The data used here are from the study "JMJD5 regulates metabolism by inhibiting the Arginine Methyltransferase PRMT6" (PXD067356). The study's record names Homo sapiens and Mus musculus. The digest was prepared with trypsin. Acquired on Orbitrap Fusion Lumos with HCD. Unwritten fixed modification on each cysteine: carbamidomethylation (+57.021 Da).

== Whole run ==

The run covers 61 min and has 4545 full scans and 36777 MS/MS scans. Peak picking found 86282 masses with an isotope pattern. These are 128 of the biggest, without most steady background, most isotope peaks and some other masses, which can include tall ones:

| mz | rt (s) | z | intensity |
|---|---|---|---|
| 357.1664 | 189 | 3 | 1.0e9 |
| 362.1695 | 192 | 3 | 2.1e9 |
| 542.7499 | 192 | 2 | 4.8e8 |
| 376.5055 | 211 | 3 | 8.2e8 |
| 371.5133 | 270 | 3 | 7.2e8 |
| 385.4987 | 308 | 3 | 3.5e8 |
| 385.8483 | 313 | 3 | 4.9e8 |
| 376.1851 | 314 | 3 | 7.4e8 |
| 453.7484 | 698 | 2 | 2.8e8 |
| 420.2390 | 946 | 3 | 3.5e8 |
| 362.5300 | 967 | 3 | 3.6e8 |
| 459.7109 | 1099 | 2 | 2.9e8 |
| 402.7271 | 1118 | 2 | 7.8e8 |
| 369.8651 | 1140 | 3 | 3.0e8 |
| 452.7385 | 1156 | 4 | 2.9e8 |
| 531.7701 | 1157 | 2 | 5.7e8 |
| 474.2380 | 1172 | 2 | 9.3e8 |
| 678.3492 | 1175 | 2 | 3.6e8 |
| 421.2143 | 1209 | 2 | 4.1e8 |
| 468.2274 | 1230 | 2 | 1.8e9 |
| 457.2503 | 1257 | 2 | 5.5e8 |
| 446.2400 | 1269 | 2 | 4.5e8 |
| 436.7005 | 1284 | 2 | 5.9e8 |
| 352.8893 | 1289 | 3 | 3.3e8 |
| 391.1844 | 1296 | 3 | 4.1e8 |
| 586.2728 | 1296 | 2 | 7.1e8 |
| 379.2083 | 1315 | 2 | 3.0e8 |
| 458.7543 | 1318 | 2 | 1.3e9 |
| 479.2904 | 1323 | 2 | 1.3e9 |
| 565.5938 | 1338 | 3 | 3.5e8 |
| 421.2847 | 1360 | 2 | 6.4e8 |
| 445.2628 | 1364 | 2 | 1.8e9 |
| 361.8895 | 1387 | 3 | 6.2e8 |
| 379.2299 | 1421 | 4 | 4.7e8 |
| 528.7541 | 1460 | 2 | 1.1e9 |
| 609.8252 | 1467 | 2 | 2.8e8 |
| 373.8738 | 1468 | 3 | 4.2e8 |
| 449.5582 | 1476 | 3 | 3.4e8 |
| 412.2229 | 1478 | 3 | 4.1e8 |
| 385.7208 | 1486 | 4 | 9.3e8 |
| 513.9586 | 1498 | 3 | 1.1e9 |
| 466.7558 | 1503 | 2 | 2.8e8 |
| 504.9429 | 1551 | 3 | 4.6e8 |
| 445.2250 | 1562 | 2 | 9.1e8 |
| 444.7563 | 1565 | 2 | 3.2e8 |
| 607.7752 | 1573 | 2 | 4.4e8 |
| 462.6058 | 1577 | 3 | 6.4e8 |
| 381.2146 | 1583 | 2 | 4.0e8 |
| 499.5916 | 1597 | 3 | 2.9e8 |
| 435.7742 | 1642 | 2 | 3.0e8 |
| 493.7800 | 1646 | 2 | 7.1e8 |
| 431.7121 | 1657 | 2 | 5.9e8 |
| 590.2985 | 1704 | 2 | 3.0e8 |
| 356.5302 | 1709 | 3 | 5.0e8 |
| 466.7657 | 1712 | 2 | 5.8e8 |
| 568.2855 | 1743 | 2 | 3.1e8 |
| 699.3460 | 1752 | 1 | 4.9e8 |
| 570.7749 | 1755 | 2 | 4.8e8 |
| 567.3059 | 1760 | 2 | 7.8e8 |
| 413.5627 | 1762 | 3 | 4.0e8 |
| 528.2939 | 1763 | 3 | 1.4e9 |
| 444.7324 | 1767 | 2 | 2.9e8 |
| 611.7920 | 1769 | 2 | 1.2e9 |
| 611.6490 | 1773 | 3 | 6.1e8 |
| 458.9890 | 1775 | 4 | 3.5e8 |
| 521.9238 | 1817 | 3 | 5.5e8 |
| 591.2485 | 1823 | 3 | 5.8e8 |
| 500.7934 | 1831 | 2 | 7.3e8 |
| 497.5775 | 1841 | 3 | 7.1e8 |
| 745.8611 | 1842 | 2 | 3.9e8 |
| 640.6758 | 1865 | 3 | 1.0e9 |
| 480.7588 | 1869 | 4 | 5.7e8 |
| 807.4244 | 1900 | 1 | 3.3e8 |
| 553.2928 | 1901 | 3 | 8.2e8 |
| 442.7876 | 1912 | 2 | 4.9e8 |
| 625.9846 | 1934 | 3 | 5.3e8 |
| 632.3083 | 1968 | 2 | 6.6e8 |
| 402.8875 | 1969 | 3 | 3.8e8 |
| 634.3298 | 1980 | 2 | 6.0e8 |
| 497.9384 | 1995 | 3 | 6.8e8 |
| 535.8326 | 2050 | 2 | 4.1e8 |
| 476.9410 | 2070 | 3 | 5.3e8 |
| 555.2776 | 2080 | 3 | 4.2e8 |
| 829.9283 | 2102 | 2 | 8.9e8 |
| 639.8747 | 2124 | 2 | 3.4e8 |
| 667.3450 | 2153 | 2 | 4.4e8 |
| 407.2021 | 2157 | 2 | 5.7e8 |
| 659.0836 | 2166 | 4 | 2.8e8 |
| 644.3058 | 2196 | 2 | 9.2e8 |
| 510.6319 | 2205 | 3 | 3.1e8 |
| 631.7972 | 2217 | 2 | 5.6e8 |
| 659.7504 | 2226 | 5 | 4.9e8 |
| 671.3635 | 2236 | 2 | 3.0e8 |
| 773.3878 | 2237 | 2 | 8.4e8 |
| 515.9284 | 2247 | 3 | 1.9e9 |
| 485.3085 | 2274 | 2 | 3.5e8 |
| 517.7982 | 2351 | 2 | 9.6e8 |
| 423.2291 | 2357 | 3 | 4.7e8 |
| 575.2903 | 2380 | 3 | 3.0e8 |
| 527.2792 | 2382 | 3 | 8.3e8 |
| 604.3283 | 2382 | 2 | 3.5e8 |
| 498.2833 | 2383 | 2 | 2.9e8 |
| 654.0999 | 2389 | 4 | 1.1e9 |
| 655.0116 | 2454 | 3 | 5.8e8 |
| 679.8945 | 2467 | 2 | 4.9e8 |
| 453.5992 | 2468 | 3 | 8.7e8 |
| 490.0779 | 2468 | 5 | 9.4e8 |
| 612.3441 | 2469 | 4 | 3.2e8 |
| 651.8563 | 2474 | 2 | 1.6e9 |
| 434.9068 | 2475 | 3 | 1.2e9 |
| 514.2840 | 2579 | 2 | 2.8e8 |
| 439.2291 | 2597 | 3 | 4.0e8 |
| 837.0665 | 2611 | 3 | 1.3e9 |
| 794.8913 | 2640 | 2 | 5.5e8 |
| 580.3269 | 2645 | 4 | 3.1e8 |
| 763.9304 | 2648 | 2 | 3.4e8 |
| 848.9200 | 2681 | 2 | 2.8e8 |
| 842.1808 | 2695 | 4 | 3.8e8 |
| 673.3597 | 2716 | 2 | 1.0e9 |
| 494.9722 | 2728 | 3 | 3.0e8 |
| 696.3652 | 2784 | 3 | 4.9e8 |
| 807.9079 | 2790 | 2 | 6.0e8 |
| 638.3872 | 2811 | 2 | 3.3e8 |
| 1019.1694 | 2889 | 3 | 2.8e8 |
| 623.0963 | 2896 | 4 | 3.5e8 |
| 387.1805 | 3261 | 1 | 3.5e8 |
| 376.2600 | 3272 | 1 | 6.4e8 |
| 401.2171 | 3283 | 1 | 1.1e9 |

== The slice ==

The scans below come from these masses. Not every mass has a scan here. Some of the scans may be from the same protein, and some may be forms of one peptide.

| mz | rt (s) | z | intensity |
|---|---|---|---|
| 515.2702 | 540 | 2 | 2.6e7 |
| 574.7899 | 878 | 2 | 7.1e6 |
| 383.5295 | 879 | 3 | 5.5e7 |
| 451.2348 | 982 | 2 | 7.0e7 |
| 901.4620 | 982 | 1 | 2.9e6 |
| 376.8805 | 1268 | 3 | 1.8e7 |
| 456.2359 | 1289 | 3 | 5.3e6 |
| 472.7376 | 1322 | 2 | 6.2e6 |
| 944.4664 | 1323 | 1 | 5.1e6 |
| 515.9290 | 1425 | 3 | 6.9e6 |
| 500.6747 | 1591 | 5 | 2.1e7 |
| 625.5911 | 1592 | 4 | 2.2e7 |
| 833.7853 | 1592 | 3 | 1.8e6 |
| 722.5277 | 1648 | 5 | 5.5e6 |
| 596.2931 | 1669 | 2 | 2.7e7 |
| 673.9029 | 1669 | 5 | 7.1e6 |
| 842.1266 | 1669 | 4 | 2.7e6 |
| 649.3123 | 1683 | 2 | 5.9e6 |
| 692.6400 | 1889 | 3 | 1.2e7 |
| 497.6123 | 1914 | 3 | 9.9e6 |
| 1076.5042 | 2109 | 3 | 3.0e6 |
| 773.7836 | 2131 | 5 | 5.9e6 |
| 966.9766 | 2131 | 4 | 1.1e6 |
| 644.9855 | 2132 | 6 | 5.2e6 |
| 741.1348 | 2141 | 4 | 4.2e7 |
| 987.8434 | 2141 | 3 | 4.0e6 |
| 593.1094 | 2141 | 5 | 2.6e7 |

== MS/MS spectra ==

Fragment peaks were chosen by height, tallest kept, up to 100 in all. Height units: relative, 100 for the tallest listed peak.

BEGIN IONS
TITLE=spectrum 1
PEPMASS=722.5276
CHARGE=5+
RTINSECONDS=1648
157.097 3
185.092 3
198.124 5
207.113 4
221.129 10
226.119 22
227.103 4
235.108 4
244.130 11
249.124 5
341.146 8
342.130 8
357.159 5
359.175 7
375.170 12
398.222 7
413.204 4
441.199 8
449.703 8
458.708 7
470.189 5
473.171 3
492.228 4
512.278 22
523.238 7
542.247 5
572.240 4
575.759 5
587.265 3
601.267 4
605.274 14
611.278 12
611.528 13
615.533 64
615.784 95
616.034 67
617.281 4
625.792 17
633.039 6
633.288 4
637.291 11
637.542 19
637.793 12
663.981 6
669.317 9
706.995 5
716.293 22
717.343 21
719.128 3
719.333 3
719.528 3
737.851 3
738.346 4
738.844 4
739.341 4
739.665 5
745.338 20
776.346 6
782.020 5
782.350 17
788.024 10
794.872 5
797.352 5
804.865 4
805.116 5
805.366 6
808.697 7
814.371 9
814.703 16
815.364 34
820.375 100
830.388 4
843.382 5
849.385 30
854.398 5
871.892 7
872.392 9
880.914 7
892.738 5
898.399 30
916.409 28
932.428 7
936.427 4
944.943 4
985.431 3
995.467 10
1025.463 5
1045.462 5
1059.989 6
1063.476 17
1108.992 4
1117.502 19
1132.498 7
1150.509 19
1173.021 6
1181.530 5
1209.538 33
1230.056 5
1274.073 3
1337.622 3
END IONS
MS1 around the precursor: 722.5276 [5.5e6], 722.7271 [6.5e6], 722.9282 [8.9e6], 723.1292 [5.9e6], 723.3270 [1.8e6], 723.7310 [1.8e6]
Plausible peptides:
#1 DKMPEDVTFSPQDETQTANHKPEEHPEENTK (0.99)
Source protein: Pleckstrin homology domain-containing family A member 5 (PLEKHA5, Q9HAU0)
Interpreted peaks:
ion	m/z
y21+++	820.375
b7	815.364
y10	1209.538
y23+++	898.399
y22+++	849.385
b8	916.409
b2-H2O	226.119
b6	716.293
y6	717.343
y19+++	745.338
b10	1150.509
y19++	1117.502
b9	1063.476
y10++	605.274
b3	375.170
b2	244.130
y17++	995.467
y20+++	788.024
int. TF-CO	221.129
y11++	669.317
int. PED	342.130
b8-H2O++	449.703
int. PQD	341.146
int. PEDV	441.199
b8++	458.708
y15++	880.914
y6++	359.175
b10-H2O	1132.498
b9-H2O++	523.238
y17+++	663.981
y20-NH3++	1173.021
y18++	1059.989
y18+++	706.995
int. PQDE	470.189
int. TF	249.124
y20++	1181.530
b10++	575.759
b7-H2O	797.352
y13++	794.872
b3-H2O	357.159
b9-H2O	1045.462
y21++	1230.056
y7	854.398
int. PEDVT	542.247
b5	601.267
y14++	830.388
y19-NH3++	1108.992
y12++ M+3	739.341
b2-NH3	227.103
y16++	944.943
y8++	492.228
y12++ M+2	738.844
int. FS-CO	207.113
int. FS	235.108
y16-NH3++	936.427
y12++ M+1	738.346
int. SP-CO	157.097
y11	1337.622
y12++	737.851
int. SP	185.092
precursor-NH3^5 M+2	719.528
int. MPED	473.171
precursor-NH3^5 M+1	719.333
precursor-NH3^5	719.128

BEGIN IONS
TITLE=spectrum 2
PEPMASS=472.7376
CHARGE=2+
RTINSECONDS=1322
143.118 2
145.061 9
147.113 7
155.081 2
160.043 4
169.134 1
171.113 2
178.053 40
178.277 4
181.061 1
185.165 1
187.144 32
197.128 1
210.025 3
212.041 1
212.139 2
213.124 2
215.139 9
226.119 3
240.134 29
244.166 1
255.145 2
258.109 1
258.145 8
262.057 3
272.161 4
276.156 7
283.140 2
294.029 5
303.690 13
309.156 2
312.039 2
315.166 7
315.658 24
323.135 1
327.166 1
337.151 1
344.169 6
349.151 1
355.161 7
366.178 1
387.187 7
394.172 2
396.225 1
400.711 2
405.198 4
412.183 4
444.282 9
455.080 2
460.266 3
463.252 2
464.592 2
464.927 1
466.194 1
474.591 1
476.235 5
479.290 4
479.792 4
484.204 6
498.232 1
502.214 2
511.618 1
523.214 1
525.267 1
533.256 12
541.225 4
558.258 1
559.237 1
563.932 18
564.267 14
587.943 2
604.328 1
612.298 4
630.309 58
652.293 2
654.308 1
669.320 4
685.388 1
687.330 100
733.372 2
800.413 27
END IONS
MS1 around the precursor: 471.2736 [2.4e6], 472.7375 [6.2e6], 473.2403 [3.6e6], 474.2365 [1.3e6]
Plausible peptides:
#1 [+43.0058]-TLGPGAEEK (0.85)
Source protein: Pleckstrin homology domain-containing family A member 5 (PLEKHA5, Q9HAU0)
Interpreted peaks:
ion	m/z
y7	687.330
y6	630.309
b2-H2O	240.134
y8	800.413
y6++	315.658
y5	533.256
b1	145.061
b2	258.145
b3	315.166
y1	147.113
int. PGAE	355.161
y3-H2O	387.187
y2	276.156
y7++	344.169
int. PGAEE	484.204
y4	476.235
b7	669.320
y3	405.198
y6-H2O	612.298
int. PGA	226.119
int. GP	155.081
y8++	400.711
int. GPGA	283.140
int. LG-CO	143.118
int. LG	171.113
int. GAE	258.109

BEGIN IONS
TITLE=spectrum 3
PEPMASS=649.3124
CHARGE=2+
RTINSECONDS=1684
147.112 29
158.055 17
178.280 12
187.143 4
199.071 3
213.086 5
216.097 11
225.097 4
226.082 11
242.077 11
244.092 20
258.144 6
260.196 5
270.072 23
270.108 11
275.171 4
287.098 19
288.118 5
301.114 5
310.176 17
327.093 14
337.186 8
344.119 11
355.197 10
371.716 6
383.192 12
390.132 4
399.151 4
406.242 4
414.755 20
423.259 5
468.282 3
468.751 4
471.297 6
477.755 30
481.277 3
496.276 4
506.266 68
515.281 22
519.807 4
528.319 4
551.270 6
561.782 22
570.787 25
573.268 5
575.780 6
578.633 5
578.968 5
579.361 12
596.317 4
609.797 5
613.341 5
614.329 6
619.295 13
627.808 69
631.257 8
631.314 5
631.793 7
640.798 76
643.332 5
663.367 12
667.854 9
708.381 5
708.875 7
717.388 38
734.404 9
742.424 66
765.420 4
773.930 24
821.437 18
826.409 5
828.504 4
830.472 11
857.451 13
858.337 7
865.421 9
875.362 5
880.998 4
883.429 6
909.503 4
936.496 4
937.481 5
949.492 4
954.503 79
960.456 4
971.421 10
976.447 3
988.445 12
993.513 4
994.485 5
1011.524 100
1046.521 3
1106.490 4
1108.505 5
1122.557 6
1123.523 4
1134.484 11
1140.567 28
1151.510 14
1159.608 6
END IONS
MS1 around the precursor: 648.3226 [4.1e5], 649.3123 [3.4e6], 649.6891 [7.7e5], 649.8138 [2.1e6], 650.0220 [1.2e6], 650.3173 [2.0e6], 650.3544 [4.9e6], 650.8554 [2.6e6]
Plausible peptides:
#1 [+43.0058]-NEGPDYRLYK (0.75)
Source protein: Pleckstrin homology domain-containing family A member 5 (PLEKHA5, Q9HAU0), if the peptide is right
Interpreted peaks:
ion	m/z
y8	1011.524
y7	954.503
precursor-NH3++	640.798
y8++	506.266
y5	742.424
y7++	477.755
y1	147.112
y9	1140.567
y9++	570.787
b2-NH3	270.072
y9-H2O++	561.782
b2	287.098
b1	158.055
y2	310.176
b9	1151.510
b3-NH3	327.093
y6	857.451
b8	988.445
y4	579.361
b3	344.119
int. GPD	270.108
b9-NH3	1134.484
b8-NH3	971.421
b7-NH3	858.337
y9-H2O	1122.557
y5++	371.716
b7	875.362
y3	423.259
y7-NH3	937.481
int. PD	213.086
y7-H2O++	468.751
a8	960.456
y8-H2O	993.513
int. EGPD	399.151
y7-H2O	936.496
int. YRLY	596.317

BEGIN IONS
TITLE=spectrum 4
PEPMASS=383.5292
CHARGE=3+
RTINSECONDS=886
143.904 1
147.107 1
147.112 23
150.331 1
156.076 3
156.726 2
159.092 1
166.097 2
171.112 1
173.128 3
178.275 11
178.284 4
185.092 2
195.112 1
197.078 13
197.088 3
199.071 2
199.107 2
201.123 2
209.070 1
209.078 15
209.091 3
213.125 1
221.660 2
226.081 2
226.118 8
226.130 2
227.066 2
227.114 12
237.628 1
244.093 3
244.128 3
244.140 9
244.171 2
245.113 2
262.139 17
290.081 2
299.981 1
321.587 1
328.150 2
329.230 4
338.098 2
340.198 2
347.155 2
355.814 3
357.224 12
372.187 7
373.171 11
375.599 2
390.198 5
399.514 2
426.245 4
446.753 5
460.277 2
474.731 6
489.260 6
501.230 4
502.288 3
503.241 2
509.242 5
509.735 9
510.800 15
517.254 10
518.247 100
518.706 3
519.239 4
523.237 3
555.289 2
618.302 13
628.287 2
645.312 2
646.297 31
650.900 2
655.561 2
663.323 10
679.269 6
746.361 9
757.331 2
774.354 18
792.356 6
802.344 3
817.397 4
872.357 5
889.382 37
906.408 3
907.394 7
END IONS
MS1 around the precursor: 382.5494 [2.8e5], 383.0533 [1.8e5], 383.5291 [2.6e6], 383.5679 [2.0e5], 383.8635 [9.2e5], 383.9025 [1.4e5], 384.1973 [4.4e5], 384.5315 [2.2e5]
Plausible peptides:
#1 LSRLCEQDK (0.99)
Source protein: Pleckstrin homology domain-containing family A member 5 (PLEKHA5, Q9HAU0)
Interpreted peaks:
ion	m/z
y8++	518.247
y1	147.112
y2	262.139
b3	357.224
y3-NH3	373.171
int. SRLC	517.254
y8-NH3++	509.735
int. SR	244.140
y3-H2O	372.187
y5	679.269
y7++	474.731
y6	792.356
y8-H2O++	509.242
y3	390.198
a3	329.230
y4	519.239
y4-H2O	501.230
int. QD	244.093
y2-H2O	244.128
a2	173.128
int. SR-H2O	226.130
b3-NH3	340.198
y2-NH3	245.113
int. CE	290.081
b2	201.123

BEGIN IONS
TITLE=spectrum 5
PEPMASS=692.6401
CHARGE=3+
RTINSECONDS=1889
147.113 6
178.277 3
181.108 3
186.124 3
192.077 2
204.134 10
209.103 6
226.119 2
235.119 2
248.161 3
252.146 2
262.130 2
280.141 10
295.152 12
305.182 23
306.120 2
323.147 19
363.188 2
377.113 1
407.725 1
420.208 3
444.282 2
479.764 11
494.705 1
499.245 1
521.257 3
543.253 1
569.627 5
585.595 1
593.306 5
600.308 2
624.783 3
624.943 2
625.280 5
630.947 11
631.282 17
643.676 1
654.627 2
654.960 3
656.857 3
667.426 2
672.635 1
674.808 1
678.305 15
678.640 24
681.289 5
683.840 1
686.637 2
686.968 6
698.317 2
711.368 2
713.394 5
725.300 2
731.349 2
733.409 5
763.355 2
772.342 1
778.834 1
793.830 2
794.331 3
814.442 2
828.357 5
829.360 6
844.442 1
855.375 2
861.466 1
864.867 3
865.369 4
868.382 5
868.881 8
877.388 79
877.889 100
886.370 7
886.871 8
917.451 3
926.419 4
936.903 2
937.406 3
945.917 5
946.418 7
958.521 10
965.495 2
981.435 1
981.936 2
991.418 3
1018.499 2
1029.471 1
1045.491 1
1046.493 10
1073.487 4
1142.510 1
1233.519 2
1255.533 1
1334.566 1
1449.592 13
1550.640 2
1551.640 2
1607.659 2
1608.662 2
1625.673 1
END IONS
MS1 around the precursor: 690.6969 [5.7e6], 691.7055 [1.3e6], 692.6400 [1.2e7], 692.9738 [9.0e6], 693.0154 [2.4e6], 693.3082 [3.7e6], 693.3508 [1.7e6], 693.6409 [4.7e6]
Plausible peptides:
#1 [+43.0058]-AAHPNMRTYYFCTDTGK (0.85)
Source protein: Pleckstrin homology domain-containing family A member 5 (PLEKHA5, Q9HAU0)
Interpreted peaks:
ion	m/z
y14++ M+1	877.889
y14++	877.388
y3	305.182
b3	323.147
y15+++ M+1	631.282
a3	295.152
y15+++	630.947
y2	204.134
b14++ M+1	886.871
y14-NH3++	868.881
y15++ M+1	946.418
b14++	886.370
precursor-NH3+++	686.968
y1	147.113
y6	681.289
y14-H2O++	868.382
y15++	945.917
y7	828.357
y16+++ M+1	654.960
y4	420.208
y5	521.257
b10++	624.783
y8	991.418
y2-H2O	186.124
y15-NH3++	937.406
y16+++	654.627
b11++	698.317
y16++ M+1	981.936
precursor-H2O+++	686.637
int. PNMRTY	763.355
int. CTD	377.113
b9++	543.253
y16++	981.435
y10	1255.533
int. PNMR	499.245

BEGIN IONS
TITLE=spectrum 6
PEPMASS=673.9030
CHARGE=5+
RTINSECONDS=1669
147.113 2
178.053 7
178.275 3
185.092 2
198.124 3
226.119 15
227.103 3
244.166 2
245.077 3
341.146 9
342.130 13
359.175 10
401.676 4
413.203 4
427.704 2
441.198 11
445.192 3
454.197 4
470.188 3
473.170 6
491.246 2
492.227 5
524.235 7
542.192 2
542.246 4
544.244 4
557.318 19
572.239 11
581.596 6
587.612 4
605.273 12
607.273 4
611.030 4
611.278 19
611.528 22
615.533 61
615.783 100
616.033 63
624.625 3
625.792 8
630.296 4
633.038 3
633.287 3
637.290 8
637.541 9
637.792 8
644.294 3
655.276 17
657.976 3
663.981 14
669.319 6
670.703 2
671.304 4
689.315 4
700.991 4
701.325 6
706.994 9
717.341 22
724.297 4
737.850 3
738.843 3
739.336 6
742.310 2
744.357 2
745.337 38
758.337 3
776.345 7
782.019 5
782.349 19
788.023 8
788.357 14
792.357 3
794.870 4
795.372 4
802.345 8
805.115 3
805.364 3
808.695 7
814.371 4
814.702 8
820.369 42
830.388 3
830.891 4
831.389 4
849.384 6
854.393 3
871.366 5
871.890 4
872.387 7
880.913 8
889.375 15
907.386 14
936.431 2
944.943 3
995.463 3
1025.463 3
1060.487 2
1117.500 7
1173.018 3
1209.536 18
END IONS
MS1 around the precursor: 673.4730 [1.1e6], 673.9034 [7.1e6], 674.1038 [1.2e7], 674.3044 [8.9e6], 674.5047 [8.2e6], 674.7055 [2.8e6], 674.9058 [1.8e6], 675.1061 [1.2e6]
Relative to scan 1, this peptide measures about 243.12 Da lighter. Recurring here: that scan's y16++, y17++, y17+++, y18+++, y19++, y19+++, y20+++ and y22+++. Moved by the same mass: that scan's b6 to 473.170 (b4 here), b7 to 572.239 (b5 here), b10 to 907.386 (b8 here).
Plausible peptides:
#1 MPEDVTFSPQDETQTANHKPEEHPEENTK (0.99)
Source protein: Pleckstrin homology domain-containing family A member 5 (PLEKHA5, Q9HAU0)
Interpreted peaks:
ion	m/z
y19+++	745.337
y6	717.341
y10	1209.536
b6-H2O	655.276
b8-H2O	889.375
b8	907.386
y20+++ M+1	788.357
y17+++	663.981
int. PED	342.130
y10++	605.273
b5	572.239
int. PEDV	441.198
y6++	359.175
int. PQD	341.146
y18+++	706.994
y15++	880.913
y20+++	788.023
b7-H2O	802.345
y19++	1117.500
y22+++	849.384
y11++	669.319
b4	473.170
y8++	492.227
y13++ M+1	795.372
y14++ M+2	831.389
y16+++	630.296
int. PEDVTF	689.315
a5	544.244
y14++ M+1	830.891
y13++	794.870
int. PEDVT	542.246
y15+++	587.612
y17++	995.463
int. PQDE	470.188
y12++	737.850
int. EDVT	445.192
y14++	830.388
y7	854.393
y20-NH3++	1173.018
y16++	944.943
y16-NH3++	936.431
y4	491.246
y1	147.113
y7++	427.704

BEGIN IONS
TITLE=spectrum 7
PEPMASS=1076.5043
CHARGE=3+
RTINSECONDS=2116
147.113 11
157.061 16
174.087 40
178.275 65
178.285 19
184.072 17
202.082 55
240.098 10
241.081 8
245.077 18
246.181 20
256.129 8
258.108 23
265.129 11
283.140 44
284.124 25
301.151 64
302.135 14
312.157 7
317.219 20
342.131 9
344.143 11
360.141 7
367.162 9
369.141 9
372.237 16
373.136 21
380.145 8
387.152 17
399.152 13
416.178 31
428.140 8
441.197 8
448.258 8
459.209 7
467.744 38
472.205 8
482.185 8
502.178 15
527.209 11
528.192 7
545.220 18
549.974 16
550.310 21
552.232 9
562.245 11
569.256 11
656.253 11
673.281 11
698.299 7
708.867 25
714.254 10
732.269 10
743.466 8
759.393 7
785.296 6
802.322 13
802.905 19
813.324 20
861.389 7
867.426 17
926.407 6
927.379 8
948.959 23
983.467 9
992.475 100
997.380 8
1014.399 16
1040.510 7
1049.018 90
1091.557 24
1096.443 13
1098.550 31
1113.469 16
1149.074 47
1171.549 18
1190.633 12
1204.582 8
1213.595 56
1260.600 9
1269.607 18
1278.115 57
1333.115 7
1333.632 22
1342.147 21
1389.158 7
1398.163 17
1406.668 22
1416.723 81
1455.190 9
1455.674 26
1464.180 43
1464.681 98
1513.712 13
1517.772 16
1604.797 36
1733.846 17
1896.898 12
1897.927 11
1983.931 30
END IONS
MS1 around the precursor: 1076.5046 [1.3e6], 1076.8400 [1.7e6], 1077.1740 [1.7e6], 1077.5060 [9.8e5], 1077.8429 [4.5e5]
Plausible peptides:
#1 NSVDEQEETVISYESTPEVSRGNQTMAVK (0.99)
Source protein: Pleckstrin homology domain-containing family A member 5 (PLEKHA5, Q9HAU0)
Interpreted peaks:
ion	m/z
y18++	992.475
y26++ M+1	1464.681
y19++	1049.018
y13	1416.723
b3	301.151
y23++	1278.115
y22++	1213.595
b2	202.082
y21++	1149.074
b3-H2O	283.140
y26++	1464.180
a2	174.087
y15	1604.797
b4	416.178
y20++	1098.550
y18	1983.931
y26-NH3++	1455.674
b3-NH3	284.124
y13++	708.867
y10	1091.557
y17++	948.959
int. EQ	258.108
y25++	1406.668
y24-NH3++	1333.632
int. DEQ	373.136
y24++	1342.147
y2	246.181
y3	317.219
y15++	802.905
int. DE	245.077
y23-NH3++	1269.607
b5	545.220
y16	1733.846
b2-H2O	184.072
y16++	867.426
y25-NH3++	1398.163
int. EQE	387.152
b9-H2O	1014.399
y14	1517.772
b10-H2O	1113.469
int. DEQE	502.178
int. SVD	302.135
b4-NH3	399.152
y27++	1513.712
b7	802.322
y17	1896.898
y11	1190.633
b5-H2O	527.209
y1	147.113
int. VDE	344.143
b6-NH3	656.253
b6	673.281
int. EQ-H2O	240.098
int. EET-H2O	342.131
y18-H2O++	983.467
int. EQE-H2O	369.141
y4	448.258
int. SYE	380.145
y22-H2O++	1204.582
int. VDEQ	472.205
y19-NH3++	1040.510
y14++	759.393
b5-NH3	528.192
int. EET	360.141
int. EETV	459.209
b7-NH3	785.296

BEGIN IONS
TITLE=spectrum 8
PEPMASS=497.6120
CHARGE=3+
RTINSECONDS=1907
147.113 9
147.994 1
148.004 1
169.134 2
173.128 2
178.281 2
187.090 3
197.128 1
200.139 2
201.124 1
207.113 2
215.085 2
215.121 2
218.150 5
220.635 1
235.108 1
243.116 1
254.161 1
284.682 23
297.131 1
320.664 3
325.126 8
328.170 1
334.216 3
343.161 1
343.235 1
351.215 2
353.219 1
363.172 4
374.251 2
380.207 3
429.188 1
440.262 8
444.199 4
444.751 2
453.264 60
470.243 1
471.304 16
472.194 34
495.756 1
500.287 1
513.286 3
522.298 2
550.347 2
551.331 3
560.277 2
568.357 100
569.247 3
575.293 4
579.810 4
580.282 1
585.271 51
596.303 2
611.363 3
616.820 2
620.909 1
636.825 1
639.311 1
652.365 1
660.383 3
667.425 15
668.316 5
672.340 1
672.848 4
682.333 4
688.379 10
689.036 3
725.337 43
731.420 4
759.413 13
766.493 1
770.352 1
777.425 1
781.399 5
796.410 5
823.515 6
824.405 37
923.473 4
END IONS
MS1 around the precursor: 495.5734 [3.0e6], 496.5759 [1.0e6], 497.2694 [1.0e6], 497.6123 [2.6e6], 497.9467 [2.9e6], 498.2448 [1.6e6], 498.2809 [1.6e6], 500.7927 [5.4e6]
Plausible peptides:
#1 [+43.0058]-GSHFPVGVVPPRAK (0.80)
Source protein: Pleckstrin homology domain-containing family A member 5 (PLEKHA5, Q9HAU0), if the peptide is right
Interpreted peaks:
ion	m/z
y5	568.357
b7	725.337
b8	824.405
b4	472.194
y5++	284.682
y4	471.304
y6	667.425
y1	147.113
b3	325.126
y8	823.515
b6	668.316
a8	796.410
y2	218.150
b9	923.473
b7++	363.172
a4	444.199
y5-NH3	551.331
b5	569.247
y6++	334.216
y3	374.251
int. PV-CO	169.134
int. PPR	351.215
y2-H2O	200.139
int. PV	197.128
int. PR	254.161
a3	297.131
y2-NH3	201.124
y7	766.493
int. PVGV	353.219

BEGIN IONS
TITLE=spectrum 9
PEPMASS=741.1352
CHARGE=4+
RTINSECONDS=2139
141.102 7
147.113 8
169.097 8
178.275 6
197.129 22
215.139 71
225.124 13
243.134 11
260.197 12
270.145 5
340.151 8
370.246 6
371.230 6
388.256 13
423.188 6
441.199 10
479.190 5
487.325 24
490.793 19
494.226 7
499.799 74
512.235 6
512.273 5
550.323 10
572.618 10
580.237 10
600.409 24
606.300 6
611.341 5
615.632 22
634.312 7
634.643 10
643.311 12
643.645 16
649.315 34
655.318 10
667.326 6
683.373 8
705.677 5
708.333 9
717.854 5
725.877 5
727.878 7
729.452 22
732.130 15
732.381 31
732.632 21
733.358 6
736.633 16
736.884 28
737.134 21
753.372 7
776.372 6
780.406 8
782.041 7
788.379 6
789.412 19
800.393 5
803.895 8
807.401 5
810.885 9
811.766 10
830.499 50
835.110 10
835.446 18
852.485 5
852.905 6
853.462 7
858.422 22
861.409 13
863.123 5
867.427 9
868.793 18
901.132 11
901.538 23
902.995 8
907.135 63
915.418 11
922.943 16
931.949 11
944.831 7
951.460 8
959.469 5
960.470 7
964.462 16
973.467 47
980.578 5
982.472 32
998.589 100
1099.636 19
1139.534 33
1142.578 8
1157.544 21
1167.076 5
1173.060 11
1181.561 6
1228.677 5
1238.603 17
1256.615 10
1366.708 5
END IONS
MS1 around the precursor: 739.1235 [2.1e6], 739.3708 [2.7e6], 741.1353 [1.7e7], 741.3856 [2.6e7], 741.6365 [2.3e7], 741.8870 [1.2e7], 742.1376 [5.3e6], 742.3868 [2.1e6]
Plausible peptides:
#1 ELDTAIRENDVKPDHETPATEIVQLK (0.99)
Source protein: Pleckstrin homology domain-containing family A member 5 (PLEKHA5, Q9HAU0)
Interpreted peaks:
ion	m/z
y9	998.589
y9++	499.799
a2	215.139
y24+++	907.135
y7	830.499
b17-H2O++	973.467
b10-H2O	1139.534
b17++	982.472
b13-H2O++	732.381
precursor-NH3++++	736.884
y5	600.409
y4	487.325
y8	901.538
y6	729.452
b15-H2O++	858.422
precursor-NH3++++ M+1	737.134
b10	1157.544
y10	1099.636
y9-H2O++	490.793
y14++	789.412
y22+++ M+1	835.446
y23+++	868.793
b11-H2O	1238.603
precursor-H2O++++	736.633
b16-H2O++	922.943
b2-H2O	225.124
y3	388.256
y2	260.197
b16++	931.949
b2	243.134
b21-NH3++	1173.060
b11	1256.615
y22+++	835.110
int. PDHET	580.237
b17+++	655.318
y10++	550.323
b4-H2O	441.199
b15++	867.427
y16++	902.995
y14-H2O++	780.406
int. PA	169.097
y1	147.113
y12++	683.373
b3-H2O	340.151
y25+++	944.831
int. PA-CO	141.102
y15++	853.462
b21++	1181.561
y3-H2O	370.246
b5-H2O	512.235
y3-NH3	371.230
b12-H2O	1366.708
int. PDHE	479.190
y11	1228.677
y9-H2O	980.578
int. PATEIV	611.341
int. PATEI	512.273
int. TPA	270.145

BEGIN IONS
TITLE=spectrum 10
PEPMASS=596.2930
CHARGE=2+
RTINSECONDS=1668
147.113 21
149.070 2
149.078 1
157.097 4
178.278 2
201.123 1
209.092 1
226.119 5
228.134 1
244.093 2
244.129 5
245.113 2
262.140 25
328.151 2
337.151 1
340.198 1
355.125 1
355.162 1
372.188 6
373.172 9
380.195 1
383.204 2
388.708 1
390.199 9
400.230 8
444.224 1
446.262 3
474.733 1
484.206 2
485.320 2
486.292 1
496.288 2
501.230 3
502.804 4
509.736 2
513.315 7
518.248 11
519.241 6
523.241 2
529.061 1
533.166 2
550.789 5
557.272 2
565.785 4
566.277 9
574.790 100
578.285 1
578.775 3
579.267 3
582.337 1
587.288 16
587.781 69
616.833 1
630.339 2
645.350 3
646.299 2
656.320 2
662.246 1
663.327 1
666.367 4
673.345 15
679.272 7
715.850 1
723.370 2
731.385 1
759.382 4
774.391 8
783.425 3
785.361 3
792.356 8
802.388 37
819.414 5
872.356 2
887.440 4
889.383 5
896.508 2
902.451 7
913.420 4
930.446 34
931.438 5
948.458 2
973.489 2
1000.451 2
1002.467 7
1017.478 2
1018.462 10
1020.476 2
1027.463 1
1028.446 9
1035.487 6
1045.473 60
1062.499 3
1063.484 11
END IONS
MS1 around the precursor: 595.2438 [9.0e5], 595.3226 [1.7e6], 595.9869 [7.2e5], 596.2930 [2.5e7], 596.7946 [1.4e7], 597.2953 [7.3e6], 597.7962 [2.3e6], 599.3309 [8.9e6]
Compared with scan 4, the neutral mass is about 43.01 Da heavier. The peaks in common include scan 4's y1, y2, y3, y4, y5, y6, y7++ and y8++. Moved by the same mass: scan 4's b2 to 244.129, b3 to 400.230.
Plausible peptides:
#1 [+43.0058]-LSRLCEQDK (0.90)
Source protein: Pleckstrin homology domain-containing family A member 5 (PLEKHA5, Q9HAU0)
Interpreted peaks:
ion	m/z
precursor-NH3++	587.781
b8	1045.473
b6	802.388
b7	930.446
y2	262.140
y1	147.113
precursor-H2O++	587.288
b5	673.345
y8++	518.248
y8-NH3	1018.462
b8-NH3	1028.446
y3-NH3	373.172
y3	390.199
a6	774.391
y6	792.356
b3	400.230
b4	513.315
y5	679.272
a7	902.451
y3-H2O	372.188
y4	519.241
y8	1035.487
b2-H2O	226.119
y7-NH3	931.438
b2	244.129
b7-NH3	913.420
b1	157.097
y4-H2O	501.230
a5	645.350
b6-NH3	785.361
y7	948.458
b5-NH3	656.320
a4	485.320
b3-NH3	383.204
b4-NH3	496.288
y8-H2O	1017.478
int. QD	244.093
y2-NH3	245.113
int. CEQD	533.166
b8++	523.241
y8-NH3++	509.736
y7++	474.733
y5-NH3	662.246
b8-H2O	1027.463

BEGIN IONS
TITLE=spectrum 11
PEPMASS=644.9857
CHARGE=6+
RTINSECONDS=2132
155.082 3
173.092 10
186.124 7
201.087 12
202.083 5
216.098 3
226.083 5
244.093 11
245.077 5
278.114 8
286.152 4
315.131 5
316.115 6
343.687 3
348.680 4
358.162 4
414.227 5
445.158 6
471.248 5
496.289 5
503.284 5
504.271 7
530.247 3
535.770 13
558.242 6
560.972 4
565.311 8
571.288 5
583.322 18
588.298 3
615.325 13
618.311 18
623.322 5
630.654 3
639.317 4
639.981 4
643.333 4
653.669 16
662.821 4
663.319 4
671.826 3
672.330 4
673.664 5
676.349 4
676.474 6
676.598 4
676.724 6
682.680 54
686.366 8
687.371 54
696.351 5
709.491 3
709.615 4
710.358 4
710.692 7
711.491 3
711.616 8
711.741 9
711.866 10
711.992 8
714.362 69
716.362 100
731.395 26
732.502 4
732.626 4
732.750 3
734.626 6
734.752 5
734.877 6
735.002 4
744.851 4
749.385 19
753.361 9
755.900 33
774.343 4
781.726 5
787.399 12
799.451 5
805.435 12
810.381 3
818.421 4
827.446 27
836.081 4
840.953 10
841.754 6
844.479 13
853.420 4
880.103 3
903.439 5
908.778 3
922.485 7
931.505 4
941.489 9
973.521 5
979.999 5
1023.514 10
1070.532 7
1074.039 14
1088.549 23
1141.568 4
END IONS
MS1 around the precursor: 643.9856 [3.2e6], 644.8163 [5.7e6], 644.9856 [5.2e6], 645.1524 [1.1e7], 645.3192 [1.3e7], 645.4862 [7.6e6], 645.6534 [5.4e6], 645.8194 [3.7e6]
Plausible peptides:
#1 ERPISMINEASNYNVTSDYAVHPMSPVGRTSRASK (0.99)
Source protein: Pleckstrin homology domain-containing family A member 5 (PLEKHA5, Q9HAU0)
Interpreted peaks:
ion	m/z
y20+++	716.362
b6	714.362
y19+++	682.680
y13++	687.371
y14++	755.900
b7	827.446
y21+++	749.385
b5	583.322
y18+++	653.669
y20++	1074.039
b9++	535.770
y17+++	615.325
y8-H2O	844.479
y22+++	787.399
y15++	805.435
int. NE	244.093
y16++	840.953
y19++	1023.514
b8	941.489
b13++	753.361
b5-H2O	565.311
a6	686.366
int. NY	278.114
y17++	922.485
b9	1070.532
y14+++	504.271
y23+++	841.754
b8++	471.248
b6-H2O	696.351
y18++	979.999
int. SN	202.083
b4	496.289
b7++	414.227
int. NE-H2O	226.083
a7	799.451
int. NEA	315.131
b10++	571.288
b12++ M+1	672.330
b10	1141.568
y16+++	560.972
b2	286.152
b12-H2O++	662.821
b12-NH3++	663.319
b13-NH3++	744.851
b6-H2O++	348.680
y25+++	908.778
int. NE-CO	216.098
b12++	671.826
b14++	810.381
Probably co-isolated: AEDELLDLQDK, 2+, precursor 644.82. Ions: b2 201.087, b3 316.115, b4 445.158, y4 503.284, b5 558.242, y5 618.311, y6 731.395, y8 973.521, y9 1088.549

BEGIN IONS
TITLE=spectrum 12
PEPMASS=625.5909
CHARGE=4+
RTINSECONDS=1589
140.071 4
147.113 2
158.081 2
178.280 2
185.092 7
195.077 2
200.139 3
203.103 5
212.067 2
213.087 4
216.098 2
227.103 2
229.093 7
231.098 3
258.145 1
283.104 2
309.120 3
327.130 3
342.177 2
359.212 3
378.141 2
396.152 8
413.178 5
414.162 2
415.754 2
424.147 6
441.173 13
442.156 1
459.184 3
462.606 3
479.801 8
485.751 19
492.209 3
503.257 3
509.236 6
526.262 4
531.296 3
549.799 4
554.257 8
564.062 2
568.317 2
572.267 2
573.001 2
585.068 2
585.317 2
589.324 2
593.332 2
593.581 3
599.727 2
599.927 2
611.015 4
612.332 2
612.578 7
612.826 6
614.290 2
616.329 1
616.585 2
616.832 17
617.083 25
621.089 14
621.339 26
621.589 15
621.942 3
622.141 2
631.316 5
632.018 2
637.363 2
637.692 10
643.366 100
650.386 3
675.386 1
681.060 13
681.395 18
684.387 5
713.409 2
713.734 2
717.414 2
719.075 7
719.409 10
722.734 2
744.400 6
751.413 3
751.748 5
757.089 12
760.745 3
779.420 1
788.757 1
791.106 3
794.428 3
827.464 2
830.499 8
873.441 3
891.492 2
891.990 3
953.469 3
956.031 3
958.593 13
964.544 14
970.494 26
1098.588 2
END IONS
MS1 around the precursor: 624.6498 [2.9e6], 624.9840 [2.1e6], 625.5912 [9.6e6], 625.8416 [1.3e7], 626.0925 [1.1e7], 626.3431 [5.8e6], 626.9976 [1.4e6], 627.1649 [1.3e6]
Plausible peptides:
#1 ETNNIPNHRVLIKPEIQNNQK (0.99)
Source protein: Pleckstrin homology domain-containing family A member 5 (PLEKHA5, Q9HAU0)
Interpreted peaks:
ion	m/z
y16+++	643.366
y8	970.494
precursor-NH3++++	621.339
y8++	485.751
y17+++ M+1	681.395
precursor-NH3++++ M+1	621.589
precursor-H2O++++	621.089
y16++	964.544
b4-H2O	441.173
y17+++	681.060
y19+++	757.089
y18+++ M+1	719.409
b5-H2O	554.257
int. NN	229.093
y18+++	719.075
y6	744.400
a2	203.103
y5	631.316
b2-H2O	213.087
y9++	549.799
y15+++	611.015
b2	231.098
y4	503.257
b4	459.184
b3-H2O	327.130
y20++++ M+1	593.581
y7	873.441
y8-NH3	953.469
y16-NH3++	956.031
int. PNHRVL	717.414
y9	1098.588
y1	147.113
b5	572.267
int. NNI	342.177
y14+++	573.001
int. PE	227.103
y5-NH3	614.290
y20++++	593.332
int. TN	216.098
b4-NH3	442.156
y2-NH3	258.145

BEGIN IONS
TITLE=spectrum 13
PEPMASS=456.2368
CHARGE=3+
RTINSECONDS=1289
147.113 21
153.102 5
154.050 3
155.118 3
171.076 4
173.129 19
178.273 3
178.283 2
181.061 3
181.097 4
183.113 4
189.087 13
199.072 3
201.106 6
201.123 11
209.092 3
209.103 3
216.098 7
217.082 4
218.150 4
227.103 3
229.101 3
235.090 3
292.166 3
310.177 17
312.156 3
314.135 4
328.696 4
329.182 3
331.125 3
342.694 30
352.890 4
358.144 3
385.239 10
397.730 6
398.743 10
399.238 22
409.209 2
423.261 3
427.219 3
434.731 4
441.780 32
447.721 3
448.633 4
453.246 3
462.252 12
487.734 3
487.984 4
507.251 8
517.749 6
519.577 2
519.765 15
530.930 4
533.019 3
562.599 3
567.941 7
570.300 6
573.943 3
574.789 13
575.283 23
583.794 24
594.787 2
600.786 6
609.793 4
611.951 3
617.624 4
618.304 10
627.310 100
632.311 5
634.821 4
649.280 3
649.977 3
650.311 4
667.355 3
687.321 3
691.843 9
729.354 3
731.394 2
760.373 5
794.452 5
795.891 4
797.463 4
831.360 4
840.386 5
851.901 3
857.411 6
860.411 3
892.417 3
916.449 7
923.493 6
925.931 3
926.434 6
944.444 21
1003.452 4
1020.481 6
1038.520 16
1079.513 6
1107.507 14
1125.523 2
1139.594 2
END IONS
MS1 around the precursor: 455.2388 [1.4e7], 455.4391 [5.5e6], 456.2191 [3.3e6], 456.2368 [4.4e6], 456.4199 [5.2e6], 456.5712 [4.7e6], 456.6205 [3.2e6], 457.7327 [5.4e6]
Plausible peptides:
#1 LSQDEGRGTLYK (0.99)
Source protein: Pleckstrin homology domain-containing family A member 5 (PLEKHA5, Q9HAU0)
Interpreted peaks:
ion	m/z
y11++	627.310
y10++	583.794
y10-NH3++	575.283
y1	147.113
b9	944.444
a2	173.129
y2	310.177
y9	1038.520
y9++	519.765
y10-H2O++	574.789
y8++	462.252
b2	201.123
y11-H2O++	618.304
a9	916.449
int. SQ	216.098
y7++	397.730
y8	923.493
b9-H2O	926.434
y7	794.452
b2-H2O	183.113
int. SQD	331.125
y8-H2O++	453.246
y3	423.261
b3-NH3	312.156
b3	329.182
y2-H2O	292.166

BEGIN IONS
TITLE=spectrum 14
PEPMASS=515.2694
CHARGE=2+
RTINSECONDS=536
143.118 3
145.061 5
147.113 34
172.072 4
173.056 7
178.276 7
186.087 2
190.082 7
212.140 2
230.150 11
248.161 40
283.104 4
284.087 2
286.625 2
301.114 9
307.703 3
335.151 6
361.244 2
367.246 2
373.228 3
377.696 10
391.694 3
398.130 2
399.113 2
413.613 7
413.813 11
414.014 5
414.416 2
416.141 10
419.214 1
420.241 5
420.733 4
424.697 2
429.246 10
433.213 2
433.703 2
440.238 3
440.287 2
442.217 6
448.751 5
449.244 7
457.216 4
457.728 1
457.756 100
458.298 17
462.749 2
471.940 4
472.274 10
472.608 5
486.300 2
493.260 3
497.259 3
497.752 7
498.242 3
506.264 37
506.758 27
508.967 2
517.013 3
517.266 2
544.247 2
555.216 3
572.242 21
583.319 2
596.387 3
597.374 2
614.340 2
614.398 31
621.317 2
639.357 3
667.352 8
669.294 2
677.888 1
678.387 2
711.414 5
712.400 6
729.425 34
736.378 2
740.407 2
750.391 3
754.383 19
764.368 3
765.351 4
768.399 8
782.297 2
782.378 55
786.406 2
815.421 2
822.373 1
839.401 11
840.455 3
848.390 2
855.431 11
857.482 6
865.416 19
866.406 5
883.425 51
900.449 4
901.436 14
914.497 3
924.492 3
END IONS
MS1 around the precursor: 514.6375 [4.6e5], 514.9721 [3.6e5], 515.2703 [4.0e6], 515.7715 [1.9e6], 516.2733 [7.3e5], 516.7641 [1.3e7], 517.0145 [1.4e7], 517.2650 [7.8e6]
Plausible peptides:
#1 DGQDRPLTK (0.99)
Source protein: Pleckstrin homology domain-containing family A member 5 (PLEKHA5, Q9HAU0)
Interpreted peaks:
ion	m/z
y8++	457.756
b7	782.378
b8	883.425
y2	248.161
precursor-H2O++	506.264
y1	147.113
y6	729.425
y5	614.398
precursor-NH3++	506.758
b5	572.242
a7	754.383
b8-H2O	865.416
y4	458.298
a8	855.431
y2-H2O	230.150
y7++	429.246
b4	416.141
b3	301.114
b2	173.056
y8-NH3++	449.244
y7	857.482
b8++	442.217
y6-NH3	712.400
b6++	335.151
y6-H2O	711.414
y8-H2O++	448.751
b8-NH3	866.406
a2	145.061
y7-H2O++	420.241
b7-NH3	765.351
b3-H2O	283.104
y7-NH3++	420.733
int. GQDR	457.216
y7-NH3	840.455
y5++	307.703
b7-H2O	764.368
b7++	391.694
y5-H2O	596.387
b5-NH3	555.216
y8	914.497
b8-H2O++	433.213
int. GQ	186.087
b4-NH3	399.113
y5-NH3	597.374
b3-NH3	284.087
y3	361.244
int. RPL	367.246
a5	544.247
b6	669.294
b5++	286.625
b8-NH3++	433.703
y4-H2O	440.287
b4-H2O	398.130

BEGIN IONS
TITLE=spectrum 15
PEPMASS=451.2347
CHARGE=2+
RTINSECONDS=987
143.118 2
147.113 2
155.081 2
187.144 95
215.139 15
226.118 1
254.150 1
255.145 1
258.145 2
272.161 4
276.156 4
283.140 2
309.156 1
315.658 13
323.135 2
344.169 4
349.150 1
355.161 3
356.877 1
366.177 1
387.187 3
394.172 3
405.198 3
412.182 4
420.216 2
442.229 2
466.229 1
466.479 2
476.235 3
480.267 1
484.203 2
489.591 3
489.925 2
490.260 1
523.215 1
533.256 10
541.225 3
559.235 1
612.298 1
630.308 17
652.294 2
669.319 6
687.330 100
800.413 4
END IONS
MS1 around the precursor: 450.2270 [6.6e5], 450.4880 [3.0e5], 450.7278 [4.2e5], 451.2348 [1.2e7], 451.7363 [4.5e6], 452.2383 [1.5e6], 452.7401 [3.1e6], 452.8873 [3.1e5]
Against scan 2, this peptide measures about 43.01 Da lighter. The peaks in common include that scan's y3, y4, y5, y6, y6++, y7, y7++ and y8. Moved by the same mass: that scan's b2 to 215.139, b3 to 272.161.
Plausible peptides:
#1 TLGPGAEEK (0.99)
Source protein: Pleckstrin homology domain-containing family A member 5 (PLEKHA5, Q9HAU0)
Interpreted peaks:
ion	m/z
y7	687.330
a2	187.144
y6	630.308
b2	215.139
y6++	315.658
y5	533.256
y7-H2O	669.319
y2	276.156
y7++	344.169
y8	800.413
b3	272.161
y3-H2O	387.187
y3	405.198
int. PGAE	355.161
y4	476.235
y2-H2O	258.145
int. GPGA	283.140
y1	147.113
precursor-H2O++	442.229
int. PGAEE	484.203
int. GP	155.081
b3-H2O	254.150
y6-H2O	612.298
int. PGA	226.118

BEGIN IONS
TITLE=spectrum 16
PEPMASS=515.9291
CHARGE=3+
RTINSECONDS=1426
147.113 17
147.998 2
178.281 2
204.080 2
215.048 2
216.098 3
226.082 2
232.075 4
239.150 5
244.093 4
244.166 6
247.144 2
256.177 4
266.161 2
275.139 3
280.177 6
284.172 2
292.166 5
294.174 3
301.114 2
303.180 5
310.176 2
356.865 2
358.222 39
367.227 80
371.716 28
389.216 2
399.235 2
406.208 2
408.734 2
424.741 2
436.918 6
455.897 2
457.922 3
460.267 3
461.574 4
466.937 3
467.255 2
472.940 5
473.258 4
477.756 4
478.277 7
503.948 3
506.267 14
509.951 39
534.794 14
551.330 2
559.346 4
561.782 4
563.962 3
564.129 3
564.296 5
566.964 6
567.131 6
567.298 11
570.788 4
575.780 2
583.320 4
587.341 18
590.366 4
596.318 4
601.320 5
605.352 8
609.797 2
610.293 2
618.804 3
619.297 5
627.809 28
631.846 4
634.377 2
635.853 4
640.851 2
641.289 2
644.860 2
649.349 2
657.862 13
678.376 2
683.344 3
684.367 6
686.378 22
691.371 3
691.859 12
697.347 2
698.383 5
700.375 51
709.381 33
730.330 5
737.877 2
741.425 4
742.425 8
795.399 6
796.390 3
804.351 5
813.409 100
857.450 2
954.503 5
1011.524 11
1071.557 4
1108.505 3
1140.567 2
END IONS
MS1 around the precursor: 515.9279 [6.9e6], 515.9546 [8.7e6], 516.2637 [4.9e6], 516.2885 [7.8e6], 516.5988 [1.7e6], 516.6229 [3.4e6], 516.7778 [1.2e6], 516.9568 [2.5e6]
Plausible peptides:
#1 YKNEGPDYRLYK (0.99)
Source protein: Pleckstrin homology domain-containing family A member 5 (PLEKHA5, Q9HAU0)
Interpreted peaks:
ion	m/z
y10++	627.809
y5++	371.716
y1	147.113
y8++	506.267
y11++	691.859
y8	1011.524
y5	742.425
b2	292.166
y7	954.503
b7	804.351
y10-NH3++	619.297
y11+++	461.574
y7++	477.756
y9++	570.788
y9-H2O++	561.782
int. YRLY	596.318
b2-NH3	275.139
b10++	618.804
y11-NH3++	683.344
y6	857.450
b10-NH3++	610.293
y2	310.176
y9	1140.567
b3	406.208
int. NEG	301.114
b10-H2O++	609.797
Probably co-isolated: ELRAVEDVRPPHK, 3+, precursor 515.95. Ions: y2 284.172, b3 399.235, y4 478.277, y5 634.377, b6 698.383, b7 813.409

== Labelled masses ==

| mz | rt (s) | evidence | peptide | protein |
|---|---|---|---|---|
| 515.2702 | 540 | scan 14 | DGQDRPLTK | PLEKHA5 |
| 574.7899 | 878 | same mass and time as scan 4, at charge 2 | LSRLCEQDK | PLEKHA5 |
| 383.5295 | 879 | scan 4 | LSRLCEQDK | PLEKHA5 |
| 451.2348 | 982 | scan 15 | TLGPGAEEK | PLEKHA5 |
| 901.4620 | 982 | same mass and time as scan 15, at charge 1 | TLGPGAEEK | PLEKHA5 |
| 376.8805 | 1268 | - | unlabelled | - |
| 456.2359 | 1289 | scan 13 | LSQDEGRGTLYK | PLEKHA5 |
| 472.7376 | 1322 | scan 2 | [+43.0058]-TLGPGAEEK | PLEKHA5 |
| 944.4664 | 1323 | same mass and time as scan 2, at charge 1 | [+43.0058]-TLGPGAEEK | PLEKHA5 |
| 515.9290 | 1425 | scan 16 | YKNEGPDYRLYK | PLEKHA5 |
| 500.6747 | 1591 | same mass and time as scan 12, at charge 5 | ETNNIPNHRVLIKPEIQNNQK | PLEKHA5 |
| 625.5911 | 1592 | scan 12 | ETNNIPNHRVLIKPEIQNNQK | PLEKHA5 |
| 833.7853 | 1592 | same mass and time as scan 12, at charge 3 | ETNNIPNHRVLIKPEIQNNQK | PLEKHA5 |
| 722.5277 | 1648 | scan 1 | DKMPEDVTFSPQDETQTANHKPEEHPEENTK | PLEKHA5 |
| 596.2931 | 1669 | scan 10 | [+43.0058]-LSRLCEQDK | PLEKHA5 |
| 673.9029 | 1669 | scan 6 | MPEDVTFSPQDETQTANHKPEEHPEENTK | PLEKHA5 |
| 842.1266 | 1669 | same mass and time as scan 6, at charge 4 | MPEDVTFSPQDETQTANHKPEEHPEENTK | PLEKHA5 |
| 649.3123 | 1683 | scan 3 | [+43.0058]-NEGPDYRLYK (uncertain) | PLEKHA5, if the peptide is right |
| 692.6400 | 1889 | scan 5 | [+43.0058]-AAHPNMRTYYFCTDTGK | PLEKHA5 |
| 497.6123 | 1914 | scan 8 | [+43.0058]-GSHFPVGVVPPRAK (uncertain) | PLEKHA5, if the peptide is right |
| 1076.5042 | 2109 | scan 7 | NSVDEQEETVISYESTPEVSRGNQTMAVK | PLEKHA5 |
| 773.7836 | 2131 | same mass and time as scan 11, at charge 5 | ERPISMINEASNYNVTSDYAVHPMSPVGRTSRASK | PLEKHA5 |
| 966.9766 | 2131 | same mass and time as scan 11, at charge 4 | ERPISMINEASNYNVTSDYAVHPMSPVGRTSRASK | PLEKHA5 |
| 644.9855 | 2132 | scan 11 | ERPISMINEASNYNVTSDYAVHPMSPVGRTSRASK | PLEKHA5 |
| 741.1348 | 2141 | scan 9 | ELDTAIRENDVKPDHETPATEIVQLK | PLEKHA5 |
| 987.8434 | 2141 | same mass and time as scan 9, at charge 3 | ELDTAIRENDVKPDHETPATEIVQLK | PLEKHA5 |
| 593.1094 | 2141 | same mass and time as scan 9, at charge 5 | ELDTAIRENDVKPDHETPATEIVQLK | PLEKHA5 |

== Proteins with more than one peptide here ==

- Scans 1, 2, 4, 5, 6, 7, 9, 10, 11, 12, 13, 14, 15 and 16: 12 peptides of Pleckstrin homology domain-containing family A member 5 (PLEKHA5, Q9HAU0). These scans cover residues 116-150, 238-254, 289-309, 332-340, 483-491, 616-627, 639-647, 797-808, 958-983 and 1028-1087 of its 1116 residues. Scans 3 and 8 may belong here too.